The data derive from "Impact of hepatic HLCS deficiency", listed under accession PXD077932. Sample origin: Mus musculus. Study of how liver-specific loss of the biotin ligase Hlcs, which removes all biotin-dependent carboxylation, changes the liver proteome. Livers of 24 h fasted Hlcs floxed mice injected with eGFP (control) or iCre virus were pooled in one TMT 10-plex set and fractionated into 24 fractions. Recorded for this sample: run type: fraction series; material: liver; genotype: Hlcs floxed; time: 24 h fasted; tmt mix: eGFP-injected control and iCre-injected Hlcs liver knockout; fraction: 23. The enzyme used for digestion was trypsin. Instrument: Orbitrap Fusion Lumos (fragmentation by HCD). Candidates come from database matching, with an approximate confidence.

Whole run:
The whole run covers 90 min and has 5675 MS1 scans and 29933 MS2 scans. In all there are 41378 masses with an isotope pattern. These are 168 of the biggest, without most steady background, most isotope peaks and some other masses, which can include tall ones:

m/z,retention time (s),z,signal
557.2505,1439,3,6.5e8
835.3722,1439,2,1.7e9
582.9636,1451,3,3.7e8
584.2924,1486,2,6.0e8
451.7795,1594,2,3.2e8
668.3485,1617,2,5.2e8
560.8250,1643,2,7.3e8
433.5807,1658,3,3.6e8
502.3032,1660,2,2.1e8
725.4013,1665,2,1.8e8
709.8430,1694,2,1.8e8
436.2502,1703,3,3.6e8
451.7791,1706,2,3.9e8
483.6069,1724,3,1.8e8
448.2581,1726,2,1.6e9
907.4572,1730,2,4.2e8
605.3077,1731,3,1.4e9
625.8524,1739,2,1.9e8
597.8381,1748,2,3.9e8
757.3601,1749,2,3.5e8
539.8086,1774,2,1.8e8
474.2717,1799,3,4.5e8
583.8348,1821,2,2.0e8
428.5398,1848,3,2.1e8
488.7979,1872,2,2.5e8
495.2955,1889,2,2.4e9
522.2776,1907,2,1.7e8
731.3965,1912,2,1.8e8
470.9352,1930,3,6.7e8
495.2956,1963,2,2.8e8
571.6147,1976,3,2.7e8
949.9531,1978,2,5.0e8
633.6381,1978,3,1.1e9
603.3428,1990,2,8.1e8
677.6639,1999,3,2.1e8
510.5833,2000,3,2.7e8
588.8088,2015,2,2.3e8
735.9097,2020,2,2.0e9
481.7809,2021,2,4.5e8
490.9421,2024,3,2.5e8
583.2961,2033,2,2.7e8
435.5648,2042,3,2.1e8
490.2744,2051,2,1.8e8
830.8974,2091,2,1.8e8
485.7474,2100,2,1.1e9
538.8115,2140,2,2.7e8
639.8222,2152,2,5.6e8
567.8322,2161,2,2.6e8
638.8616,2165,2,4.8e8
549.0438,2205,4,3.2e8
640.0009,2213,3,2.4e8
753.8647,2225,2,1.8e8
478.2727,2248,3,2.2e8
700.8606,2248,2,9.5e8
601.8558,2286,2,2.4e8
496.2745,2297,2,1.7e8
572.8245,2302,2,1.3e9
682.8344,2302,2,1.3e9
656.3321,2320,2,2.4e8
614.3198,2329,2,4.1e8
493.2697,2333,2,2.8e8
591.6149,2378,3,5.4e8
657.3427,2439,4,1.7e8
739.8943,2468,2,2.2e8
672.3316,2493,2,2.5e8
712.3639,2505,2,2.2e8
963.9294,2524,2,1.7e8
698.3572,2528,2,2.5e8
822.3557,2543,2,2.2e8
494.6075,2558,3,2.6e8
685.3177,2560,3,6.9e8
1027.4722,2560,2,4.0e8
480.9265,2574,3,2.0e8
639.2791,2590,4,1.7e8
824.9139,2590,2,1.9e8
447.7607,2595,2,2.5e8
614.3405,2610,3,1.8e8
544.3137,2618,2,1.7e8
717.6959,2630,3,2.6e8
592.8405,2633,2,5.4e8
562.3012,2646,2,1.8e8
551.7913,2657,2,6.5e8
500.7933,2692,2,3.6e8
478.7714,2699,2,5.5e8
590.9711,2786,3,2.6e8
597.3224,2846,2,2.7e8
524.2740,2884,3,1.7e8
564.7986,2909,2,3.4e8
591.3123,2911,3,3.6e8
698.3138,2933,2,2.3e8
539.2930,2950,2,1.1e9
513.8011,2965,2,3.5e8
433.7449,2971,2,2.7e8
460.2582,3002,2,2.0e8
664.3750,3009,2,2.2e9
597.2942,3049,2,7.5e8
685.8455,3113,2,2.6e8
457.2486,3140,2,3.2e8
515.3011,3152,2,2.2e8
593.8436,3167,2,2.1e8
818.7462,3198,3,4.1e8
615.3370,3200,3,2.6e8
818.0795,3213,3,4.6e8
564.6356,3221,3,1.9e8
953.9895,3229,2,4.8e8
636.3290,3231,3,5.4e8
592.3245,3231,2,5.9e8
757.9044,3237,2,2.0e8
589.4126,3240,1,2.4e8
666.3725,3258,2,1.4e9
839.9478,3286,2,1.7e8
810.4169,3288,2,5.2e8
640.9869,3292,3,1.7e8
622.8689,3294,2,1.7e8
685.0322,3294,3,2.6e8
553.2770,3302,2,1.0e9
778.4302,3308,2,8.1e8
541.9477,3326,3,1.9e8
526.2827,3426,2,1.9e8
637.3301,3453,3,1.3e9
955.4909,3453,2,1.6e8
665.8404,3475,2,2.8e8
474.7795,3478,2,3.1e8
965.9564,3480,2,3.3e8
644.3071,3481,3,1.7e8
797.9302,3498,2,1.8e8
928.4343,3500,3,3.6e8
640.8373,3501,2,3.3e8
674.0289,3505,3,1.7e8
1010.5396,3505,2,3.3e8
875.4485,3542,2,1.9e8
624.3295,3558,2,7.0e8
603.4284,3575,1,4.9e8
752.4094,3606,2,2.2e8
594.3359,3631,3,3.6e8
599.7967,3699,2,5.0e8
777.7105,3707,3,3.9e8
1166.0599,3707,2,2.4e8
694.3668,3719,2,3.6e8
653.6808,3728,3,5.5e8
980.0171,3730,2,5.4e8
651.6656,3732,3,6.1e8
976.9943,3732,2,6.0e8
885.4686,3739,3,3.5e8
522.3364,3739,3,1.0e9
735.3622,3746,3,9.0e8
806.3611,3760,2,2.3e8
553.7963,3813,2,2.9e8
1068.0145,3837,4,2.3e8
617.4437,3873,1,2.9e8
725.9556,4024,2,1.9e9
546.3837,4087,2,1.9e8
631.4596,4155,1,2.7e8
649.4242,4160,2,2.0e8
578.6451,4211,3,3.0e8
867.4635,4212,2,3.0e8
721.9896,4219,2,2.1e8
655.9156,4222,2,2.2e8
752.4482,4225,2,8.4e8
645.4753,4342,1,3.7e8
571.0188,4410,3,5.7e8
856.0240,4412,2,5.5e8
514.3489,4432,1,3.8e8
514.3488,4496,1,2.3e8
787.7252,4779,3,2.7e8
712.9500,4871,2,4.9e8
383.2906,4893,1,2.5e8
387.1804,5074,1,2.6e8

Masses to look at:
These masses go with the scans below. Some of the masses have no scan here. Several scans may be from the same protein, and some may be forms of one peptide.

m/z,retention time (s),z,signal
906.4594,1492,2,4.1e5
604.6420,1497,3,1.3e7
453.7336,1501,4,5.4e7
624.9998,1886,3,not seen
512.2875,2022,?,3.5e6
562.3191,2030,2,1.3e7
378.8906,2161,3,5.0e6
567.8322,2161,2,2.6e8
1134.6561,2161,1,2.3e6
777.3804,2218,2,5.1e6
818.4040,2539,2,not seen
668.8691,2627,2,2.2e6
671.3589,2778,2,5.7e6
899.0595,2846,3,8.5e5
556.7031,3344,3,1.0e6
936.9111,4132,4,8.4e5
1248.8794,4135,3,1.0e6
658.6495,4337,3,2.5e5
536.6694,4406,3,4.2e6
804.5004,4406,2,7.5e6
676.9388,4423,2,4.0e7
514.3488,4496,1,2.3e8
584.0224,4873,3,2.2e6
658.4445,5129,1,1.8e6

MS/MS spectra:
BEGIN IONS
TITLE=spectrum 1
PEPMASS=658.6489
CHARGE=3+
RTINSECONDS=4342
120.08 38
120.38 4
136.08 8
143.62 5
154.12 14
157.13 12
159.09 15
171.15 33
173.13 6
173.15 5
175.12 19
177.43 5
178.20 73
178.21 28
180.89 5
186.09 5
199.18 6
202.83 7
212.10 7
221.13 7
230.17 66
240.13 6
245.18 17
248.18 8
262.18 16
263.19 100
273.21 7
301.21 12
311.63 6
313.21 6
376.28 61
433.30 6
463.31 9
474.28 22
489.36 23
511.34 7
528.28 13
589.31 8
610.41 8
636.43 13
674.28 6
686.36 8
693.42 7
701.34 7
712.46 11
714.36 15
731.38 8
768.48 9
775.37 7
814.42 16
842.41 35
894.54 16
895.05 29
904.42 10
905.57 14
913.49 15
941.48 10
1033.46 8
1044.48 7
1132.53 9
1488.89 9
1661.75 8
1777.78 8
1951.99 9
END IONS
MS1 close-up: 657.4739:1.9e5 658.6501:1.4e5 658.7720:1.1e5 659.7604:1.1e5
Ion assignments: none made
Interpretation: unassigned

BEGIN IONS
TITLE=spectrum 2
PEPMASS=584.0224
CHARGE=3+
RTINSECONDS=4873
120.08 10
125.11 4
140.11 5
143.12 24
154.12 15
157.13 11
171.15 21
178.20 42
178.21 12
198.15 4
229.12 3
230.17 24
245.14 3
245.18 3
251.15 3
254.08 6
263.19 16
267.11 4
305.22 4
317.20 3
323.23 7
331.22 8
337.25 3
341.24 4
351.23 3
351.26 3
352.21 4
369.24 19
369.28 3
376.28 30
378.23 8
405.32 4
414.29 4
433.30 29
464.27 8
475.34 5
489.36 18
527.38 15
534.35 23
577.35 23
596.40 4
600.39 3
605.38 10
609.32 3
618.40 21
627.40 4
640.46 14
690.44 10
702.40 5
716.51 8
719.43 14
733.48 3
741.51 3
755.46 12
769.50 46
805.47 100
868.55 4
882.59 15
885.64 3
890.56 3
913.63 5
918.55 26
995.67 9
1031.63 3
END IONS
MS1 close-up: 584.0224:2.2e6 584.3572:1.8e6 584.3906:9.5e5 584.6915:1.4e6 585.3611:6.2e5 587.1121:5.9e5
Ion assignments: 805.47 = b5 | 376.28 = y1 | 433.30 = y2 | 918.55 = b6 | 230.17 = cleaved tag | 534.35 = y3 | 577.35 = b3 | 719.43 = y5 | 120.08 = immonium F | 690.44 = b4 | 605.38 = y4 | 464.27 = b2 | 702.40 = y5-NH3 | 890.56 = a6 | 317.20 = b1 | 1031.63 = b7
Interpretation: [TMT6plex]-SFLLDLLNATGK[TMT6plex], probability 99%
From: ATP-dependent RNA helicase DDX3Y (Ddx3y, Q62095) (or a close relative)

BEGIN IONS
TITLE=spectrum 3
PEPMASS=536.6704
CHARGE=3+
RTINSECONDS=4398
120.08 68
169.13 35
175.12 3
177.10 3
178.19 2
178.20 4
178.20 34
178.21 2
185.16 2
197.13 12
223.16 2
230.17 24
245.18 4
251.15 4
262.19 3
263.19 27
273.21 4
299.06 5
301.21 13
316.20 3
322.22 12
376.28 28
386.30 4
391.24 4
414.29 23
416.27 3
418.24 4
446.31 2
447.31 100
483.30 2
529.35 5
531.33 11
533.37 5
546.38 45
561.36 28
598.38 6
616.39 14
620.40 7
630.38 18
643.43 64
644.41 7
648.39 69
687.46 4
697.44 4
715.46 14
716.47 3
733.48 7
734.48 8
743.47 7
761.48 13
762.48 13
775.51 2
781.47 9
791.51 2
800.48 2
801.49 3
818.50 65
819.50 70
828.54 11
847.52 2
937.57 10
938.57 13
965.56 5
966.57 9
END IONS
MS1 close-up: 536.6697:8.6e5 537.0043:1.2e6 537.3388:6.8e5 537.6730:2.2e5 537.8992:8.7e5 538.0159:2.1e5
Ion assignments: 447.31 = y2 | 648.39 = b4 | 120.08 = immonium F | 818.50 = b6 | 643.43 = y4 | 546.38 = y3 | 169.13 = int(PV-CO) | 561.36 = b3 | 376.28 = y1 | 230.17 = cleaved tag | 414.29 = b2 | 630.38 = b4-H2O | 761.48 = b5 | 301.21 = b1 | 322.22 = y4²⁺ | 197.13 = int(PV) | 937.57 = a7 | 733.48 = a5 | 620.40 = a4 | 743.47 = b5-H2O | 965.56 = b7 | 533.37 = a3 | 529.35 = y3-NH3 | 386.30 = a2 | 273.21 = a1 | 800.48 = b6-H2O | 847.52 = y6
Interpretation: [TMT6plex]-ALFSIGFPVAK[TMT6plex], probability 99%
From: Acyl-CoA dehydrogenase family member 11 (Acad11, Q80XL6)

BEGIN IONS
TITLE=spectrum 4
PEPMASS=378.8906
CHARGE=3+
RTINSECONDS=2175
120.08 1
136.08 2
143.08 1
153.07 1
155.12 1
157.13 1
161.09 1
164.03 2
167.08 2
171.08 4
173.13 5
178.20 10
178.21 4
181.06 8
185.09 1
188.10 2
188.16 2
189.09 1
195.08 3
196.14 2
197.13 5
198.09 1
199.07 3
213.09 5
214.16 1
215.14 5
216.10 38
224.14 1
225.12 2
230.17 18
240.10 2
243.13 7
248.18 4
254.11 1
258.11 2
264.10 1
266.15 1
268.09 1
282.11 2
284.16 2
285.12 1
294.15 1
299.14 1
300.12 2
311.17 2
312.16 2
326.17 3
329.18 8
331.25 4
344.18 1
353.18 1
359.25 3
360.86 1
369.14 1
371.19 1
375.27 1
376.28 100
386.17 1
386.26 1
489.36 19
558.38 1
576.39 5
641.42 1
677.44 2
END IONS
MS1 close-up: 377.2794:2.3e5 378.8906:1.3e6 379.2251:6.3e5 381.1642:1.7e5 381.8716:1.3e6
Ion assignments: 376.28 = y1 | 489.36 = y2 | 230.17 = cleaved tag | 329.18 = int(QLS) | 215.14 = int(TL) | 197.13 = int(TL-H2O) | 171.08 = int(ST-H2O) | 359.25 = y1-NH3 | 240.10 = b2-H2O | 258.11 = b2 | 677.44 = y4 | 311.17 = int(QLS-H2O) | 189.09 = int(ST) | 353.18 = b3-H2O | 161.09 = int(ST-CO) | 371.19 = b3
Interpretation: [Acetyl]-SQLSSTLK[TMT6plex], probability 95%
From: Ubiquitin carboxyl-terminal hydrolase 2 (Usp2, O88623)

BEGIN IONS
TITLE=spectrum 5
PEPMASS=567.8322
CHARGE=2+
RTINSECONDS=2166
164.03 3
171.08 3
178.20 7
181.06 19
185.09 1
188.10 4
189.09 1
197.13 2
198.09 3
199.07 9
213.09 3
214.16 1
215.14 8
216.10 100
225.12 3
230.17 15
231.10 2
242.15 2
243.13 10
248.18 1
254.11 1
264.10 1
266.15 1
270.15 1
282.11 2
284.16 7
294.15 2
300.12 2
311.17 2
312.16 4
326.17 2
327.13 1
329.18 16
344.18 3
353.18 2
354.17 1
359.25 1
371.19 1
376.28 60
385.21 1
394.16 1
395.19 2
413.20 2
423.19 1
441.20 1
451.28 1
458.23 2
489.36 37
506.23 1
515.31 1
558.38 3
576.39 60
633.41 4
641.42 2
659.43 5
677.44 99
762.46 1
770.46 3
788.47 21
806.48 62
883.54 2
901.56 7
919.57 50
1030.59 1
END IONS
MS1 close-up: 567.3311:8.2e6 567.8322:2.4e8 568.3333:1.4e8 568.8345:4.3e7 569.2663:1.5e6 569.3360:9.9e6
Ion assignments: 677.44 = y4 | 376.28 = y1 | 489.36 = y2 | 329.18 = int(QLS) | 230.17 = cleaved tag | 659.43 = y4-H2O | 311.17 = int(QLS-H2O) | 458.23 = b4 | 353.18 = b3-H2O | 354.17 = b3-NH3 | 441.20 = b4-NH3 | 371.19 = b3 | 359.25 = y1-NH3
Interpretation: [Acetyl]-SQLSSTLK[TMT6plex], probability 45%; else [Acetyl]-SLQSSTLK[TMT6plex], probability 35%; else [Acetyl]-SQLSTSLK[TMT6plex], probability 15%
From: Ubiquitin carboxyl-terminal hydrolase 2 (Usp2, O88623), if the peptide is right

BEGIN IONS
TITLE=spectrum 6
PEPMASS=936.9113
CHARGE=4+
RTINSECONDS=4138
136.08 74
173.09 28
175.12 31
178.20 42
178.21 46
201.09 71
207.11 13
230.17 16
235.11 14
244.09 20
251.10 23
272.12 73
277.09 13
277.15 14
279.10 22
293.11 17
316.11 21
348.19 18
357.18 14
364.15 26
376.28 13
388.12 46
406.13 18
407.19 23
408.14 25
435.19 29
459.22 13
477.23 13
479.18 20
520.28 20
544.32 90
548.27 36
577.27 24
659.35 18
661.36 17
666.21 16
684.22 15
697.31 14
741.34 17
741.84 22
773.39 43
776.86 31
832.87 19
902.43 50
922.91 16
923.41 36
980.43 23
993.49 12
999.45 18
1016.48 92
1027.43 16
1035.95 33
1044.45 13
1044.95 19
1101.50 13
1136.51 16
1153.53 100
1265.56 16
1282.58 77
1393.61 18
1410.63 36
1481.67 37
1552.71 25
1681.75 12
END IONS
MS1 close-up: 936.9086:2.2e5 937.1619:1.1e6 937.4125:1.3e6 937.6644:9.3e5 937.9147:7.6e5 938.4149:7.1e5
Ion assignments: 1153.53 = y9 | 1016.48 = y8 | 544.32 = y4 | 1282.58 = y10 | 136.08 = immonium Y | 272.12 = b3 | 201.09 = b2 | 902.43 = y7 | 388.12 = int(EEM[Oxidation]-H2O) | 773.39 = y6 | 1481.67 = y12 | 548.27 = b5 | 923.41 = y15²⁺ iso1 | 1410.63 = y11 | 1035.95 = y17-NH3²⁺ | 776.86 = y13²⁺ | 175.12 = y1 | 435.19 = b4 | 173.09 = a2 | 364.15 = int(EAY) | 1552.71 = y13 | 408.14 = int(YDE) | 577.27 = y9²⁺ | 980.43 = y16²⁺ | 407.19 = a4 | 251.10 = int(YD-CO) | 741.84 = y12²⁺ iso1 | 279.10 = int(YD) | 316.11 = int(DEA) | 479.18 = int(YDEA) | 244.09 = int(QD) | 520.28 = a5 | 1044.95 = y17²⁺ iso1 | 832.87 = y14-NH3²⁺ | 1393.61 = y11-NH3 | 406.13 = int(EEM[Oxidation]) | 999.45 = y8-NH3 | 659.35 = y5 | 348.19 = int(AYL) | 293.11 = int(YE) | 741.34 = y12²⁺ | 661.36 = b6 | 922.91 = y15²⁺ | 1265.56 = y10-NH3 | 1136.51 = y19²⁺ | 235.11 = int(AY) | 357.18 = int(IQD) | 277.15 = int(YL) | 697.31 = y11-NH3²⁺ | 477.23 = int(EAYL) | 1044.45 = y17²⁺ | 207.11 = int(AY-CO) | 277.09 = int(EM[Oxidation]) | 1681.75 = y14
Interpretation: AEAYLIEEM[Oxidation]YDEAIQDYEAAQEHNENDQQIR, probability 99%
From: DnaJ homolog subfamily C member 3 (Dnajc3, Q91YW3)

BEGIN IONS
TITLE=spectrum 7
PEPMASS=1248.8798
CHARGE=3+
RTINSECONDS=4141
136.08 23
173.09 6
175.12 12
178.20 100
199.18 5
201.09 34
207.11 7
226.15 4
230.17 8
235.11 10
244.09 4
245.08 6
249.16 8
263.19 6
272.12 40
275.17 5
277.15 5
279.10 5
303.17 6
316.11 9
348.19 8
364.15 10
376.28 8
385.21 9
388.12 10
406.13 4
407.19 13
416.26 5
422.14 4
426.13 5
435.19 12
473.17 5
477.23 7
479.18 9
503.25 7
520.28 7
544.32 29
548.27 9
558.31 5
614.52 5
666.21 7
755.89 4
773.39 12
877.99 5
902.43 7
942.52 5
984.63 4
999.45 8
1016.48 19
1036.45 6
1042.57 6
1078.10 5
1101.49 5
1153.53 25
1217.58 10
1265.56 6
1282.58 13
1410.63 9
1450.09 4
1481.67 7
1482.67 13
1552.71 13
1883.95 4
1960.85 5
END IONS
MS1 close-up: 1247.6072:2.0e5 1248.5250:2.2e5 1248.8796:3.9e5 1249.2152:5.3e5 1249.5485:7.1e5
Same neutral mass as scan 6, at another charge and at about the same time. Recurring here: that scan's y6, y7, y8, y9, y10, y11, y12 and y13.
Ion assignments: 272.12 = b3 | 201.09 = b2 | 544.32 = y4 | 1153.53 = y9 | 136.08 = immonium Y | 1016.48 = y8 | 407.19 = a4 | 1282.58 = y10 | 1552.71 = y13 | 773.39 = y6 | 175.12 = y1 | 435.19 = b4 | 235.11 = int(AY) | 364.15 = int(EAY) | 388.12 = int(EEM[Oxidation]-H2O) | 548.27 = b5 | 479.18 = int(YDEA) | 1410.63 = y11 | 316.11 = int(DEA) | 249.16 = int(YL-CO) | 999.45 = y8-NH3 | 348.19 = int(AYL) | 902.43 = y7 | 207.11 = int(AY-CO) | 520.28 = a5 | 1481.67 = y12 | 477.23 = int(EAYL) | 1265.56 = y10-NH3 | 173.09 = a2 | 245.08 = int(DE) | 426.13 = int(M[Oxidation]YD) | 473.17 = int(NEND) | 277.15 = int(YL) | 279.10 = int(YD) | 416.26 = y3 | 244.09 = int(QD) | 406.13 = int(EEM[Oxidation])
Interpretation: AEAYLIEEM[Oxidation]YDEAIQDYEAAQEHNENDQQIR, probability 99%
From: DnaJ homolog subfamily C member 3 (Dnajc3, Q91YW3)

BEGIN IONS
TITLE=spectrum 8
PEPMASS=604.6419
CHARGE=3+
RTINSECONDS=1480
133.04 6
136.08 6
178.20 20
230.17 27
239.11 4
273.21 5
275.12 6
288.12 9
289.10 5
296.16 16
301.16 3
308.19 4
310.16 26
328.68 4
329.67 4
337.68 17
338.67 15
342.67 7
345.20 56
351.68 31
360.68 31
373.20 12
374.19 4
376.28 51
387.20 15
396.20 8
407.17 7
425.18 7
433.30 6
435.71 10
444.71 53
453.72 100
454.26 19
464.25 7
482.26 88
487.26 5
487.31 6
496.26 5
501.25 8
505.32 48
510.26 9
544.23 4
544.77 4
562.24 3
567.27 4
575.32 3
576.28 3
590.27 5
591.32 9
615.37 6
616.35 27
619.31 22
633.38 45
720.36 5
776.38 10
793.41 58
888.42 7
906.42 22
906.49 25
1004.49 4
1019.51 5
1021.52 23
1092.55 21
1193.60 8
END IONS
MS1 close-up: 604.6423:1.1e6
Ion assignments: 453.72 = b6²⁺ | 482.26 = b2 | 793.41 = y4 | 345.20 = b1 | 444.71 = b6-H2O²⁺ | 376.28 = y1 | 505.32 = y2 | 633.38 = y3 | 360.68 = b4²⁺ | 351.68 = b4-H2O²⁺ | 616.35 = y3-NH3 | 230.17 = cleaved tag | 310.16 = b3²⁺ | 906.49 = y5 | 1021.52 = y6 | 619.31 = b3 | 906.42 = b6 | 1092.55 = y7 | 454.26 = a2 | 387.20 = b5-H2O²⁺ | 776.38 = y4-NH3 | 591.32 = a3 | 288.12 = int(TAD) | 510.26 = b7²⁺ | 396.20 = b5²⁺ | 501.25 = b7-H2O²⁺ | 1193.60 = y8 | 464.25 = b2-H2O | 888.42 = b6-H2O | 425.18 = int(HTAD) | 487.31 = y2-H2O | 275.12 = int(HH) | 615.37 = y3-H2O | 133.04 = immonium C(cam) | 590.27 = b8²⁺ | 1019.51 = b7 | 720.36 = b4 | 289.10 = int(C[Carbamidomethyl]Q) | 308.19 = y3-H2O²⁺ | 239.11 = int(HT) | 1004.49 = y6-NH3 | 301.16 = b3-H2O²⁺
Interpretation: [TMT6plex]-DHHTADLC[Carbamidomethyl]QEK[TMT6plex], probability 99%
From: Protein-glutamine gamma-glutamyltransferase 2 (Tgm2, P21981)

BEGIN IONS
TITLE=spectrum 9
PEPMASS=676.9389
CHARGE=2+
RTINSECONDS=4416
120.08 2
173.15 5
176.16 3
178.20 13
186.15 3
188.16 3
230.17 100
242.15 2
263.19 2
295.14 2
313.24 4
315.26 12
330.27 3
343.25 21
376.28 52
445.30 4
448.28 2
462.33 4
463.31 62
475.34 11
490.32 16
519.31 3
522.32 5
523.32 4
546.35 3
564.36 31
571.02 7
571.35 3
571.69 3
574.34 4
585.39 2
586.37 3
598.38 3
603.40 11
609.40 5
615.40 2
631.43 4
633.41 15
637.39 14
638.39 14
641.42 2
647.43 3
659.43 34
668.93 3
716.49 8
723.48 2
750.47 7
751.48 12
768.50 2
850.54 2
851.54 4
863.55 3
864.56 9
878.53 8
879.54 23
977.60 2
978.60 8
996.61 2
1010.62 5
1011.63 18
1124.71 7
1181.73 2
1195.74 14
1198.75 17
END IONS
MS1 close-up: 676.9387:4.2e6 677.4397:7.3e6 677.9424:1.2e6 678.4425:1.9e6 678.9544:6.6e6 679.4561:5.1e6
Ion assignments: 230.17 = cleaved tag | 376.28 = y1 | 343.25 = b1 | 490.32 = b2 | 637.39 = b3 | 315.26 = a1 | 475.34 = y2 | 603.40 = y3 | 716.49 = y4 | 878.53 = b5 | 750.47 = b4 | 609.40 = a3 | 1010.62 = y6 | 462.33 = a2 | 863.55 = y5 | 586.37 = y3-NH3 | 120.08 = immonium F | 977.60 = b6 | 850.54 = a5 | 585.39 = y3-H2O
Interpretation: [TMT6plex]-LFFLQVK[TMT6plex], probability 99%
From: Radixin (Rdx, P26043) (or a close relative)

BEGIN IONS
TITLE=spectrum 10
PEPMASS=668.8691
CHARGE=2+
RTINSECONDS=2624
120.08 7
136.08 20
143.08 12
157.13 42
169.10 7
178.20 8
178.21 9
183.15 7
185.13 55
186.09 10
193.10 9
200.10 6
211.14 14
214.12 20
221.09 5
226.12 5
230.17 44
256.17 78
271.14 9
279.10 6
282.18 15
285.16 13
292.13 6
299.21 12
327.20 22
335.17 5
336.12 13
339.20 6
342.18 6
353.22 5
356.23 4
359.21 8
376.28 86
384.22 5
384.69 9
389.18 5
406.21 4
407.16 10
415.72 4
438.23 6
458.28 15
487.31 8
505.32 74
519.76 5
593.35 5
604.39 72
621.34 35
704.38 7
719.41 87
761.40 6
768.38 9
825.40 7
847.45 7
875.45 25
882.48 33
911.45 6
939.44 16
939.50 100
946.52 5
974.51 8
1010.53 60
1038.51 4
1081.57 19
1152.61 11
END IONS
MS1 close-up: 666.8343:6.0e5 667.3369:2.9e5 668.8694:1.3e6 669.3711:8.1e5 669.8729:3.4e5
Ion assignments: 939.50 = y6 | 719.41 = y4 | 376.28 = y1 | 256.17 = b3 | 505.32 = y2 | 604.39 = y3 | 1010.53 = y7 | 185.13 = b2 | 230.17 = cleaved tag | 157.13 = a2 | 882.48 = y5 | 327.20 = b4 | 136.08 = immonium Y | 214.12 = int(AAA) | 1081.57 = y8 | 336.12 = int(GYD) | 143.08 = int(AA) | 299.21 = a4 | 1152.61 = y9 | 407.16 = int(AGYD) | 193.10 = int(GY-CO) | 271.14 = int(AAAG) | 487.31 = y2-H2O | 200.10 = int(AAG) | 292.13 = int(AGY) | 279.10 = int(YD) | 221.09 = int(GY)
Interpretation: ALAAAGYDVEK[TMT6plex], probability 99%
From: Histone H1.2 (H1-2, P15864) (or a close relative)

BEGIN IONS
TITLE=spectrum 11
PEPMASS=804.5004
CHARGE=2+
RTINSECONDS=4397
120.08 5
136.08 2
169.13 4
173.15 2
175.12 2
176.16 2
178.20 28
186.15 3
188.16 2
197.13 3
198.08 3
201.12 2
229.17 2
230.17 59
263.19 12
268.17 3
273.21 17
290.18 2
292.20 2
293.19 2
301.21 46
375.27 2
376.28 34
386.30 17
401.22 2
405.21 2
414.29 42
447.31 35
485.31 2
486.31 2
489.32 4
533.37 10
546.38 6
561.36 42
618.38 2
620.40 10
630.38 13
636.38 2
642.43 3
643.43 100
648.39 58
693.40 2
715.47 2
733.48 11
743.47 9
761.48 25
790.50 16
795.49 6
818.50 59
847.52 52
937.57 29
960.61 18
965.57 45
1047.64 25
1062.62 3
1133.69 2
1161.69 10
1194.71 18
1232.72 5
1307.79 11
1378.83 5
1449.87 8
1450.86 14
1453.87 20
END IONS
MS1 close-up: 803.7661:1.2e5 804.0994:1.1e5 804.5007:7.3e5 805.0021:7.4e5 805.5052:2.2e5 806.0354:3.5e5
Same neutral mass as scan 3, in a different charge state and at about the same time. Shared peaks include scan 3's b5, b6, b7, y1, y2, y3, y4 and y6.
Ion assignments: 643.43 = y4 | 818.50 = b6 | 230.17 = cleaved tag | 648.39 = b4 | 847.52 = y6 | 301.21 = b1 | 965.57 = b7 | 561.36 = b3 | 414.29 = b2 | 447.31 = y2 | 376.28 = y1 | 937.57 = a7 | 1047.64 = y8 | 761.48 = b5 | 960.61 = y7 | 1194.71 = y9 | 386.30 = a2 | 273.21 = a1 | 790.50 = y5 | 630.38 = b4-H2O | 733.48 = a5 | 1307.79 = y10 | 1161.69 = b9 | 533.37 = a3 | 620.40 = a4 | 743.47 = b5-H2O | 546.38 = y3 | 795.49 = parent-H2O²⁺ | 120.08 = immonium F | 1232.72 = b10 | 169.13 = int(PV-CO) | 1062.62 = b8 | 268.17 = int(PVA) | 197.13 = int(PV) | 1133.69 = a9 | 201.12 = int(SI) | 405.21 = int(FSIG) | 401.22 = int(GFPV)
Interpretation: [TMT6plex]-ALFSIGFPVAK[TMT6plex], probability 99%
From: Acyl-CoA dehydrogenase family member 11 (Acad11, Q80XL6)

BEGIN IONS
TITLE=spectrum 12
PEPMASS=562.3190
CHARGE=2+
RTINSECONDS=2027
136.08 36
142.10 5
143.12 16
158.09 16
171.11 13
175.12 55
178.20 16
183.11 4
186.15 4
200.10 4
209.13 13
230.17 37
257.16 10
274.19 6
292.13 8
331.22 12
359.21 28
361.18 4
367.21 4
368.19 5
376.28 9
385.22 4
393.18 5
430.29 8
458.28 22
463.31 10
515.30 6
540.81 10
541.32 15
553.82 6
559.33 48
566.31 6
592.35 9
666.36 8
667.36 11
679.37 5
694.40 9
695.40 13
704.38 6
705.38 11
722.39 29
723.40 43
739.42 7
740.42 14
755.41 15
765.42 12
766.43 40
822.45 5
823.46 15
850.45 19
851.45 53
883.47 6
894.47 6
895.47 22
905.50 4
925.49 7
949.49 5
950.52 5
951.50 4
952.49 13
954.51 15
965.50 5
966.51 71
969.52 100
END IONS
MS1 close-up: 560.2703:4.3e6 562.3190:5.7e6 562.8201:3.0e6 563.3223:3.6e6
Ion assignments: 175.12 = y1 | 559.33 = b3 | 230.17 = cleaved tag | 136.08 = immonium Y | 722.39 = b4 | 359.21 = b1 | 458.28 = b2 | 850.45 = b5 | 158.09 = y1-NH3 | 541.32 = b3-H2O | 765.42 = y6 | 331.22 = a1 | 257.16 = y2-NH3 | 694.40 = a4 | 666.36 = y5 | 430.29 = a2 | 704.38 = b4-H2O | 274.19 = y2 | 822.45 = a5 | 393.18 = int(TYQ) | 385.22 = y3-NH3
Interpretation: [TMT6plex]-EVTYQVR, probability 99%
From: Beta-mannosidase (Manba, Q8K2I4)

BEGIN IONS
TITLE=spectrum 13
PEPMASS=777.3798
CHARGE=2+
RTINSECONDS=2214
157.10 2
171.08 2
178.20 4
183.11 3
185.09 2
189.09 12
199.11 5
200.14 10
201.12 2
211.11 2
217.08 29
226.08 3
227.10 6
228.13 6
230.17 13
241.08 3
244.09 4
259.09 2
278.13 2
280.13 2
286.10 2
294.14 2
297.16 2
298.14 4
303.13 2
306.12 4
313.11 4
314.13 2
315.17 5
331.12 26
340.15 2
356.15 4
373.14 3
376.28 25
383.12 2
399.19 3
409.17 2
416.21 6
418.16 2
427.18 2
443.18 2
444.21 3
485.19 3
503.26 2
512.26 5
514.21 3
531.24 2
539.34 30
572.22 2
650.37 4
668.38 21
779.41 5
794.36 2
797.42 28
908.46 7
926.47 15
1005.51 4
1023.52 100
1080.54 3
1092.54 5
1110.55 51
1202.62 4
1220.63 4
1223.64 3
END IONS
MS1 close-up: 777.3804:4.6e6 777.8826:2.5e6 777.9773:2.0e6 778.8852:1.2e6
Ion assignments: 1023.52 = y6 | 1110.55 = y7 | 539.34 = y2 | 217.08 = b2 | 797.42 = y4 | 331.12 = b3 | 376.28 = y1 | 668.38 = y3 | 926.47 = y5 | 230.17 = cleaved tag | 189.09 = a2 | 200.14 = int(NI-CO) | 908.46 = y5-H2O | 227.10 = int(PE) | 228.13 = int(NI) | 416.21 = a4 | 512.26 = y6²⁺ | 779.41 = y4-H2O | 315.17 = int(NIS) | 1092.54 = y7-H2O | 199.11 = int(PE-CO) | 356.15 = int(PEE) | 244.09 = int(EN) | 650.37 = y3-H2O | 1005.51 = y6-H2O | 313.11 = b3-H2O | 1223.64 = y8 | 485.19 = int(PEEE) | 183.11 = int(IS-H2O) | 444.21 = b4 | 226.08 = int(EN-H2O) | 241.08 = int(EE-H2O) | 514.21 = b5-NH3 | 297.16 = int(NIS-H2O) | 303.13 = a3 | 185.09 = int(SP) | 259.09 = int(EE) | 531.24 = b5 | 503.26 = y6-H2O²⁺ | 314.13 = int(SPE) | 201.12 = int(IS) | 427.18 = b4-NH3 | 157.10 = int(SP-CO) | 443.18 = int(SPEE)
Interpretation: SENISPEEEYK[TMT6plex], probability 99%
From: Nck-associated protein 1 (Nckap1, P28660)

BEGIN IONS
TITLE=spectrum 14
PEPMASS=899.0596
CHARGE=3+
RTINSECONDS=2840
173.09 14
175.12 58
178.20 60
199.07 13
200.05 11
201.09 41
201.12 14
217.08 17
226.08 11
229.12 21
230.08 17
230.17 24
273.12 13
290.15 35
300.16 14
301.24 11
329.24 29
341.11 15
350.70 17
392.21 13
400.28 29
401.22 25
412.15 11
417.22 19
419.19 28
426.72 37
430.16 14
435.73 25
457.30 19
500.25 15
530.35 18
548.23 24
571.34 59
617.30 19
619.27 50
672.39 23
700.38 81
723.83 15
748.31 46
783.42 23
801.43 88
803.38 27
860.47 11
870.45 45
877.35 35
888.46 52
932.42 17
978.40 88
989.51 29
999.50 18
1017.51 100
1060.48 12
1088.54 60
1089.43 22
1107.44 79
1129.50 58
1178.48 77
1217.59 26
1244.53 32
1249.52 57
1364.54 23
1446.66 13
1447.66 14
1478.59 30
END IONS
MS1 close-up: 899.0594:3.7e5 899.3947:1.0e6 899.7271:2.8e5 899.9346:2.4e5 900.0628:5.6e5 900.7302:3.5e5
Ion assignments: 1017.51 = b8 | 801.43 = b6 | 978.40 = y8 | 700.38 = b5 | 1107.44 = y9 | 1178.48 = y10 | 1088.54 = b9 | 571.34 = b4 | 175.12 = y1 | 1249.52 = y11 | 888.46 = b7 | 619.27 = y5 | 748.31 = y6 | 870.45 = b7-H2O | 201.09 = int(EA) | 877.35 = y7 | 290.15 = y2 | 1478.59 = y13 | 400.28 = b2 | 989.51 = a8 | 329.24 = b1 | 419.19 = y3 | 1217.59 = b10 | 230.17 = cleaved tag | 548.23 = y4 | 1364.54 = y12 | 783.42 = b6-H2O | 672.39 = a5 | 1089.43 = y9-H2O | 457.30 = b3 | 999.50 = b8-H2O | 217.08 = int(SE) | 230.08 = int(ND) | 430.16 = int(AEND) | 173.09 = int(EA-CO) | 1447.66 = b12 iso1 | 273.12 = y2-NH3 | 199.07 = int(SE-H2O) | 1446.66 = b12 | 301.24 = a1 | 860.47 = a7
Interpretation: [TMT6plex]-VAGNETSEAENDAAETEEAEEDR, probability 99%
From: Thyroid hormone-inducible hepatic protein (Thrsp, Q62264)

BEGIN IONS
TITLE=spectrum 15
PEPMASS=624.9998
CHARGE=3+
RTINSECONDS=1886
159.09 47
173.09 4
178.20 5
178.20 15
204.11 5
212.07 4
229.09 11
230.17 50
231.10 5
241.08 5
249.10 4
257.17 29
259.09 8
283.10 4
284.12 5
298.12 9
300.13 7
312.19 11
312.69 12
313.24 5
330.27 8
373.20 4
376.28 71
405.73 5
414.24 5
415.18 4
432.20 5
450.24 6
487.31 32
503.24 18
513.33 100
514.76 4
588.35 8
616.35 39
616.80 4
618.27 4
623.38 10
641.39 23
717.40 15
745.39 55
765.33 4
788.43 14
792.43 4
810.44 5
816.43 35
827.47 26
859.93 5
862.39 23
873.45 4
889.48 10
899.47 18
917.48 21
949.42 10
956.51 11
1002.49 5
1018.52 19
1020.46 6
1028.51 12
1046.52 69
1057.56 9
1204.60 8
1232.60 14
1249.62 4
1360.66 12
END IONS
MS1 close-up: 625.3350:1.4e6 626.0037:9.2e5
Ion assignments: 513.33 = y2 | 376.28 = y1 | 1046.52 = b7 | 745.39 = b4 | 230.17 = cleaved tag | 159.09 = immonium W | 616.35 = b3 | 816.43 = b5 | 487.31 = b2 | 257.17 = y2²⁺ | 827.47 = y4 | 641.39 = y3 | 917.48 = b6 | 1018.52 = a7 | 899.47 = b6-H2O | 717.40 = a4 | 788.43 = a5 | 1232.60 = b8 | 1360.66 = b9 | 1028.51 = b7-H2O | 312.69 = y3-NH3²⁺ | 956.51 = y5 | 889.48 = a6 | 623.38 = y3-H2O | 1057.56 = y6 | 588.35 = a3 | 1204.60 = a8 | 259.09 = int(EE) | 330.27 = a1 | 450.24 = b6-H2O²⁺ | 241.08 = int(EE-H2O) | 405.73 = y4-NH3²⁺ | 231.10 = int(TE) | 810.44 = y4-NH3 | 414.24 = y4²⁺ | 616.80 = b8²⁺ | 514.76 = b7-H2O²⁺ | 373.20 = b4²⁺ | 173.09 = int(AT)
Interpretation: [TMT6plex]-KEEEATEWQHK[TMT6plex], probability 70%; else K[TMT6plex]EEEATEWQHK[TMT6plex], probability 30%
From: Radixin (Rdx, P26043)

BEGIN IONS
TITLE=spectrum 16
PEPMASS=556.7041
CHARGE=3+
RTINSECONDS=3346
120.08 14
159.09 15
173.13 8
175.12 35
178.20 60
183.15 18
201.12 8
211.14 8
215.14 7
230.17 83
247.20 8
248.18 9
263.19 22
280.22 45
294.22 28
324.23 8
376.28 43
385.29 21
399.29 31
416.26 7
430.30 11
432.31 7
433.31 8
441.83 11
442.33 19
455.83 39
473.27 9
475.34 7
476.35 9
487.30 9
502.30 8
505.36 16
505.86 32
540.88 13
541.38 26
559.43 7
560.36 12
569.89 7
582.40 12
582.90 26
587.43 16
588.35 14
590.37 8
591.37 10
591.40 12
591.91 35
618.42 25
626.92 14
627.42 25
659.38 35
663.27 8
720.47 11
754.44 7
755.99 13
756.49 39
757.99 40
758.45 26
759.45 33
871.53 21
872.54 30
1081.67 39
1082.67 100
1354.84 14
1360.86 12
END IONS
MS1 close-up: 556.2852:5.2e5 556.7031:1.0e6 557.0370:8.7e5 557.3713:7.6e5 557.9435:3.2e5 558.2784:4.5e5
Ion assignments: 230.17 = cleaved tag | 1081.67 = y11 | 455.83 = b4²⁺ | 175.12 = y1 | 659.38 = y7 | 399.29 = b3²⁺ | 294.22 = b1²⁺ | 758.45 = y8 | 871.53 = y9 | 505.36 = b5²⁺ | 587.43 = b1 | 588.35 = y6 | 626.92 = b8²⁺ | 540.88 = b6²⁺ | 582.40 = b7-H2O²⁺ | 591.40 = b7²⁺ | 487.30 = y5 | 324.23 = int(PIL) | 559.43 = a1 | 416.26 = y4
Interpretation: [TMT6plex]-K[TMT6plex]PILVATAVAAR, probability 99%
From: ATP-dependent RNA helicase DDX3Y (Ddx3y, Q62095)

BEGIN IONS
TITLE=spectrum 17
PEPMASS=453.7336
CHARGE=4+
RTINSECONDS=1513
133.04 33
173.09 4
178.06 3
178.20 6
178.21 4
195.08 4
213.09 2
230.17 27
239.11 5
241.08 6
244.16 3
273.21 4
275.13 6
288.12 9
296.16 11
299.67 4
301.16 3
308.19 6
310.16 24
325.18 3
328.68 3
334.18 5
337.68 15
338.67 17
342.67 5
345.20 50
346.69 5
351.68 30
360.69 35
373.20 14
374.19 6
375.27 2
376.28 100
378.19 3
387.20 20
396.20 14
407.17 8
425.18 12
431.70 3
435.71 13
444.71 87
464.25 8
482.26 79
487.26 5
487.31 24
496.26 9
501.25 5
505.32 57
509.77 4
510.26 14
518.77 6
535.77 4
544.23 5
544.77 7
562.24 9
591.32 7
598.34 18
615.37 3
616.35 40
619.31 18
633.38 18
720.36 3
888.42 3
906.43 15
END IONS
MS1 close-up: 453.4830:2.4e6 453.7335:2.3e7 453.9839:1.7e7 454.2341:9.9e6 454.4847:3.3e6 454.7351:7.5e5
Same neutral mass as scan 8, at another charge. The peaks in common include scan 8's b4, b4²⁺, b5²⁺, b6, b7²⁺, y1, y2 and y3.
Ion assignments: 376.28 = y1 | 444.71 = b6-H2O²⁺ | 482.26 = b2 | 505.32 = y2 | 345.20 = b1 | 616.35 = y3-NH3 | 360.69 = b4²⁺ | 133.04 = immonium C(cam) | 351.68 = b4-H2O²⁺ | 230.17 = cleaved tag | 310.16 = b3²⁺ | 487.31 = y2-H2O | 387.20 = b5-H2O²⁺ | 619.31 = b3 | 633.38 = y3 | 906.43 = b6 | 396.20 = b5²⁺ | 510.26 = b7²⁺ | 425.18 = int(HTAD) | 288.12 = int(TAD) | 464.25 = b2-H2O | 591.32 = a3 | 275.13 = int(HH) | 308.19 = y3-H2O²⁺ | 239.11 = int(HT) | 501.25 = b7-H2O²⁺ | 173.09 = int(TA) | 244.16 = y2-H2O²⁺ | 301.16 = b3-H2O²⁺ | 615.37 = y3-H2O | 888.42 = b6-H2O | 720.36 = b4
Interpretation: [TMT6plex]-DHHTADLC[Carbamidomethyl]QEK[TMT6plex], probability 99%
From: Protein-glutamine gamma-glutamyltransferase 2 (Tgm2, P21981)

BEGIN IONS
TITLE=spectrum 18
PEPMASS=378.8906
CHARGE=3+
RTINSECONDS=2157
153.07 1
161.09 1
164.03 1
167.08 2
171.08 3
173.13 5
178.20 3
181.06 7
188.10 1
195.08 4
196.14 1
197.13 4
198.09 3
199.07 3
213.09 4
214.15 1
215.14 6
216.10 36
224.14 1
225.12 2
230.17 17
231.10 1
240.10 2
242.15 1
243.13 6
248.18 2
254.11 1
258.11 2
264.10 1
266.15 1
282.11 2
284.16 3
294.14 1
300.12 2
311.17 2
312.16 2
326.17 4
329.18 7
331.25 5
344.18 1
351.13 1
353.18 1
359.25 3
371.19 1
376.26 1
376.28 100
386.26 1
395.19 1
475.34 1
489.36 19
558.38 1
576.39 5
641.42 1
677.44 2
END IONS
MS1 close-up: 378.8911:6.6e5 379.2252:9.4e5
The same precursor as scan 4 and at about the same time. The peaks in common include scan 4's b2, b3, y1, y2 and y4.
Ion assignments: 376.28 = y1 | 489.36 = y2 | 230.17 = cleaved tag | 329.18 = int(QLS) | 215.14 = int(TL) | 197.13 = int(TL-H2O) | 359.25 = y1-NH3 | 677.44 = y4 | 258.11 = b2 | 311.17 = int(QLS-H2O) | 240.10 = b2-H2O | 353.18 = b3-H2O | 214.15 = int(QL-CO) | 242.15 = int(QL) | 371.19 = b3
Interpretation: [Acetyl]-SQLSSTLK[TMT6plex], probability 98%
From: Ubiquitin carboxyl-terminal hydrolase 2 (Usp2, O88623)

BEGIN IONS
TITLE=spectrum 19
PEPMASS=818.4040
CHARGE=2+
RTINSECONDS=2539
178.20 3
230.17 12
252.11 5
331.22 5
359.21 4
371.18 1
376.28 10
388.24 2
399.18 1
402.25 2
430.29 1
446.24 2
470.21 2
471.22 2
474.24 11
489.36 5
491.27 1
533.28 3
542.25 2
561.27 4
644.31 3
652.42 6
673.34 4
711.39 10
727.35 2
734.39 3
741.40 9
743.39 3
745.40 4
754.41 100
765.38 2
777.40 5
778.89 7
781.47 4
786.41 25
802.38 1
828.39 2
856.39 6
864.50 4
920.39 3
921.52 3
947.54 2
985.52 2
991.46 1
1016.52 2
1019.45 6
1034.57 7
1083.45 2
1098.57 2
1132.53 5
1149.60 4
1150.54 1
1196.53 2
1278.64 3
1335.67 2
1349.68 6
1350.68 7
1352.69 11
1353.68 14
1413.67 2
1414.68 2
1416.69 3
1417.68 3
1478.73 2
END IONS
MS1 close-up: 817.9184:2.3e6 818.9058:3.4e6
Ion assignments: 786.41 = parent-CH4SO²⁺ | 230.17 = cleaved tag | 474.24 = b2 | 376.28 = y1 | 652.42 = y3 | 331.22 = a1 | 489.36 = y2 | 359.21 = b1 | 864.50 = y5-CH4SO | 781.47 = y4 | 561.27 = b3 | 644.31 = b4-CH4SO | 533.28 = a3 | 920.39 = b6-CH4SO | 1083.45 = b7-CH4SO | 446.24 = a2 | 1196.53 = b8-CH4SO | 1098.57 = y7-CH4SO
Interpretation: [TMT6plex]-EDSM[Oxidation]M[Oxidation]EYLK[TMT6plex], probability 90%
From: Radixin (Rdx, P26043)

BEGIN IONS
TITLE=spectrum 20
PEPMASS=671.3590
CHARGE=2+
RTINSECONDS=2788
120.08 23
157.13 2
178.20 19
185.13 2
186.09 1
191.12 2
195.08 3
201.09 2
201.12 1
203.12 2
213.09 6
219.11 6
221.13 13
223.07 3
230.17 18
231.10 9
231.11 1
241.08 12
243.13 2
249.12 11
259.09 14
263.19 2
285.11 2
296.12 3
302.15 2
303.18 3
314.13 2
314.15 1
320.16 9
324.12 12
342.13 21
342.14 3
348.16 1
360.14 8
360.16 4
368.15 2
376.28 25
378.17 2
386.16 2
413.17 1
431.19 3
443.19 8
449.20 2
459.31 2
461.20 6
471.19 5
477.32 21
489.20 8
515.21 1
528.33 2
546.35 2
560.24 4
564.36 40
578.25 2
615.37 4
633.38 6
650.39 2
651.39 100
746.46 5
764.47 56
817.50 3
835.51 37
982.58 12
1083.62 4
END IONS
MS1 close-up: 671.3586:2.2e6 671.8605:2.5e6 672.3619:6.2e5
Ion assignments: 651.39 = y4 | 764.47 = y5 | 564.36 = y3 | 835.51 = y6 | 376.28 = y1 | 120.08 = immonium F | 342.13 = b3-H2O | 477.32 = y2 | 230.17 = cleaved tag | 259.09 = b2 | 221.13 = int(TF-CO) | 241.08 = b2-H2O | 982.58 = y7 | 249.12 = int(TF) | 231.10 = a2 | 320.16 = int(TFA) | 360.14 = b3 | 489.20 = b4-H2O | 633.38 = y4-H2O | 219.11 = int(FA) | 746.46 = y5-H2O | 360.16 = int(ETF-H2O) | 560.24 = b5-H2O | 1083.62 = y8 | 817.50 = y6-H2O | 157.13 = int(AL-CO) | 185.13 = int(AL) | 191.12 = int(FA-CO) | 459.31 = y2-H2O | 546.35 = y3-H2O | 578.25 = b5 | 449.20 = int(ETFA) | 302.15 = int(TFA-H2O) | 378.17 = int(ETF) | 231.11 = int(TF-H2O) | 201.12 = int(LS)
Interpretation: EETFALSSTK[TMT6plex], probability 99%
From: Coatomer subunit gamma-2 (Copg2, Q9QXK3)

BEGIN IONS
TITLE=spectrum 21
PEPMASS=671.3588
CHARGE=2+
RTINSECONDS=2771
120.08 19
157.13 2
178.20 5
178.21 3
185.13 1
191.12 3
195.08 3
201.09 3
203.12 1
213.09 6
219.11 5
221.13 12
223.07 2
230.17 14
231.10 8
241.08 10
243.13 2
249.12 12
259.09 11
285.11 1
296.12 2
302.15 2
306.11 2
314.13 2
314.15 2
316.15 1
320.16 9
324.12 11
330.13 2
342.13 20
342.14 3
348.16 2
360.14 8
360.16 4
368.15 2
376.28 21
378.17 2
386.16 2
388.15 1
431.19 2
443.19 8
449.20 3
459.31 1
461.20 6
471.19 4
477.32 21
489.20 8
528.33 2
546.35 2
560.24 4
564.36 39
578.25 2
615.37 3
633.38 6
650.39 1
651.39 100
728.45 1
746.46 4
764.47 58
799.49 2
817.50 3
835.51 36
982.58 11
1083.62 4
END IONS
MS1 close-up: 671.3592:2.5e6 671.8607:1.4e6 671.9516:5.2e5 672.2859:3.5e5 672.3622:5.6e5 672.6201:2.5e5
The same precursor as scan 20 and at about the same time. Shared peaks include scan 20's y1, y2, y3, y4, y5, y6, y7 and y8.
Ion assignments: 651.39 = y4 | 764.47 = y5 | 564.36 = y3 | 835.51 = y6 | 376.28 = y1 | 477.32 = y2 | 342.13 = b3-H2O | 120.08 = immonium F | 230.17 = cleaved tag | 249.12 = int(TF) | 221.13 = int(TF-CO) | 259.09 = b2 | 982.58 = y7 | 241.08 = b2-H2O | 320.16 = int(TFA) | 489.20 = b4-H2O | 231.10 = a2 | 360.14 = b3 | 633.38 = y4-H2O | 219.11 = int(FA) | 746.46 = y5-H2O | 360.16 = int(ETF-H2O) | 560.24 = b5-H2O | 1083.62 = y8 | 191.12 = int(FA-CO) | 817.50 = y6-H2O | 449.20 = int(ETFA) | 546.35 = y3-H2O | 378.17 = int(ETF) | 157.13 = int(AL-CO) | 578.25 = b5 | 302.15 = int(TFA-H2O) | 185.13 = int(AL) | 459.31 = y2-H2O
Interpretation: EETFALSSTK[TMT6plex], probability 99%
From: Coatomer subunit gamma-2 (Copg2, Q9QXK3)

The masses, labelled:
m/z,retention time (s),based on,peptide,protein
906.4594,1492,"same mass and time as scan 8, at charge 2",[TMT6plex]-DHHTADLC[Carbamidomethyl]QEK[TMT6plex],Tgm2
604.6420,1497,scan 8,[TMT6plex]-DHHTADLC[Carbamidomethyl]QEK[TMT6plex],Tgm2
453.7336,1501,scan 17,[TMT6plex]-DHHTADLC[Carbamidomethyl]QEK[TMT6plex],Tgm2
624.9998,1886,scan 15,[TMT6plex]-KEEEATEWQHK[TMT6plex] (site uncertain),Rdx
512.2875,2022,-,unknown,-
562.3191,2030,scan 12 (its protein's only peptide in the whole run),[TMT6plex]-EVTYQVR,Manba (rests on one peptide)
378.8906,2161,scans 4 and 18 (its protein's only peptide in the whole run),[Acetyl]-SQLSSTLK[TMT6plex],Usp2 (rests on one peptide)
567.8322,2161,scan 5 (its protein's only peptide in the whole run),[Acetyl]-SQLSSTLK[TMT6plex] (only a guess),"Usp2, if the peptide is right (rests on one peptide)"
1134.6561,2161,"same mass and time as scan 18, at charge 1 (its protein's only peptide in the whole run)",[Acetyl]-SQLSSTLK[TMT6plex],Usp2 (rests on one peptide)
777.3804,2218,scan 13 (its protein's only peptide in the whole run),SENISPEEEYK[TMT6plex],Nckap1 (rests on one peptide)
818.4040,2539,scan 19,[TMT6plex]-EDSM[Oxidation]M[Oxidation]EYLK[TMT6plex],Rdx
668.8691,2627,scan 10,ALAAAGYDVEK[TMT6plex],H1-2 (or a close relative)
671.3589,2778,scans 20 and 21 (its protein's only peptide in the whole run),EETFALSSTK[TMT6plex],Copg2 (rests on one peptide)
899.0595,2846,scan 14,[TMT6plex]-VAGNETSEAENDAAETEEAEEDR,Thrsp
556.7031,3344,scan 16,[TMT6plex]-K[TMT6plex]PILVATAVAAR,Ddx3y
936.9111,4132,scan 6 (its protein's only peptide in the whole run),AEAYLIEEM[Oxidation]YDEAIQDYEAAQEHNENDQQIR,Dnajc3 (rests on one peptide)
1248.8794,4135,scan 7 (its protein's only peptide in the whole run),AEAYLIEEM[Oxidation]YDEAIQDYEAAQEHNENDQQIR,Dnajc3 (rests on one peptide)
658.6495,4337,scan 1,unknown,-
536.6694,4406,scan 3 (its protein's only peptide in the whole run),[TMT6plex]-ALFSIGFPVAK[TMT6plex],Acad11 (rests on one peptide)
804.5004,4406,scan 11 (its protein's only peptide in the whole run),[TMT6plex]-ALFSIGFPVAK[TMT6plex],Acad11 (rests on one peptide)
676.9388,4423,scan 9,[TMT6plex]-LFFLQVK[TMT6plex],Rdx (or a close relative)
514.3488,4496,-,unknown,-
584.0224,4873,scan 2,[TMT6plex]-SFLLDLLNATGK[TMT6plex],Ddx3y (or a close relative)
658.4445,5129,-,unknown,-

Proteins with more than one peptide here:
- Scans 2 and 16: 2 peptides of ATP-dependent RNA helicase DDX3Y (Ddx3y, Q62095). These scans cover residues 428-439 and 491-502 of its 658 residues. 1 of the peptides could also come from a close relative.
- Scans 9, 15 and 19: 3 peptides of Radixin (Rdx, P26043). These scans cover residues 101-107, 185-193 and 438-448 of its 583 residues. 1 of the peptides could also come from a close relative.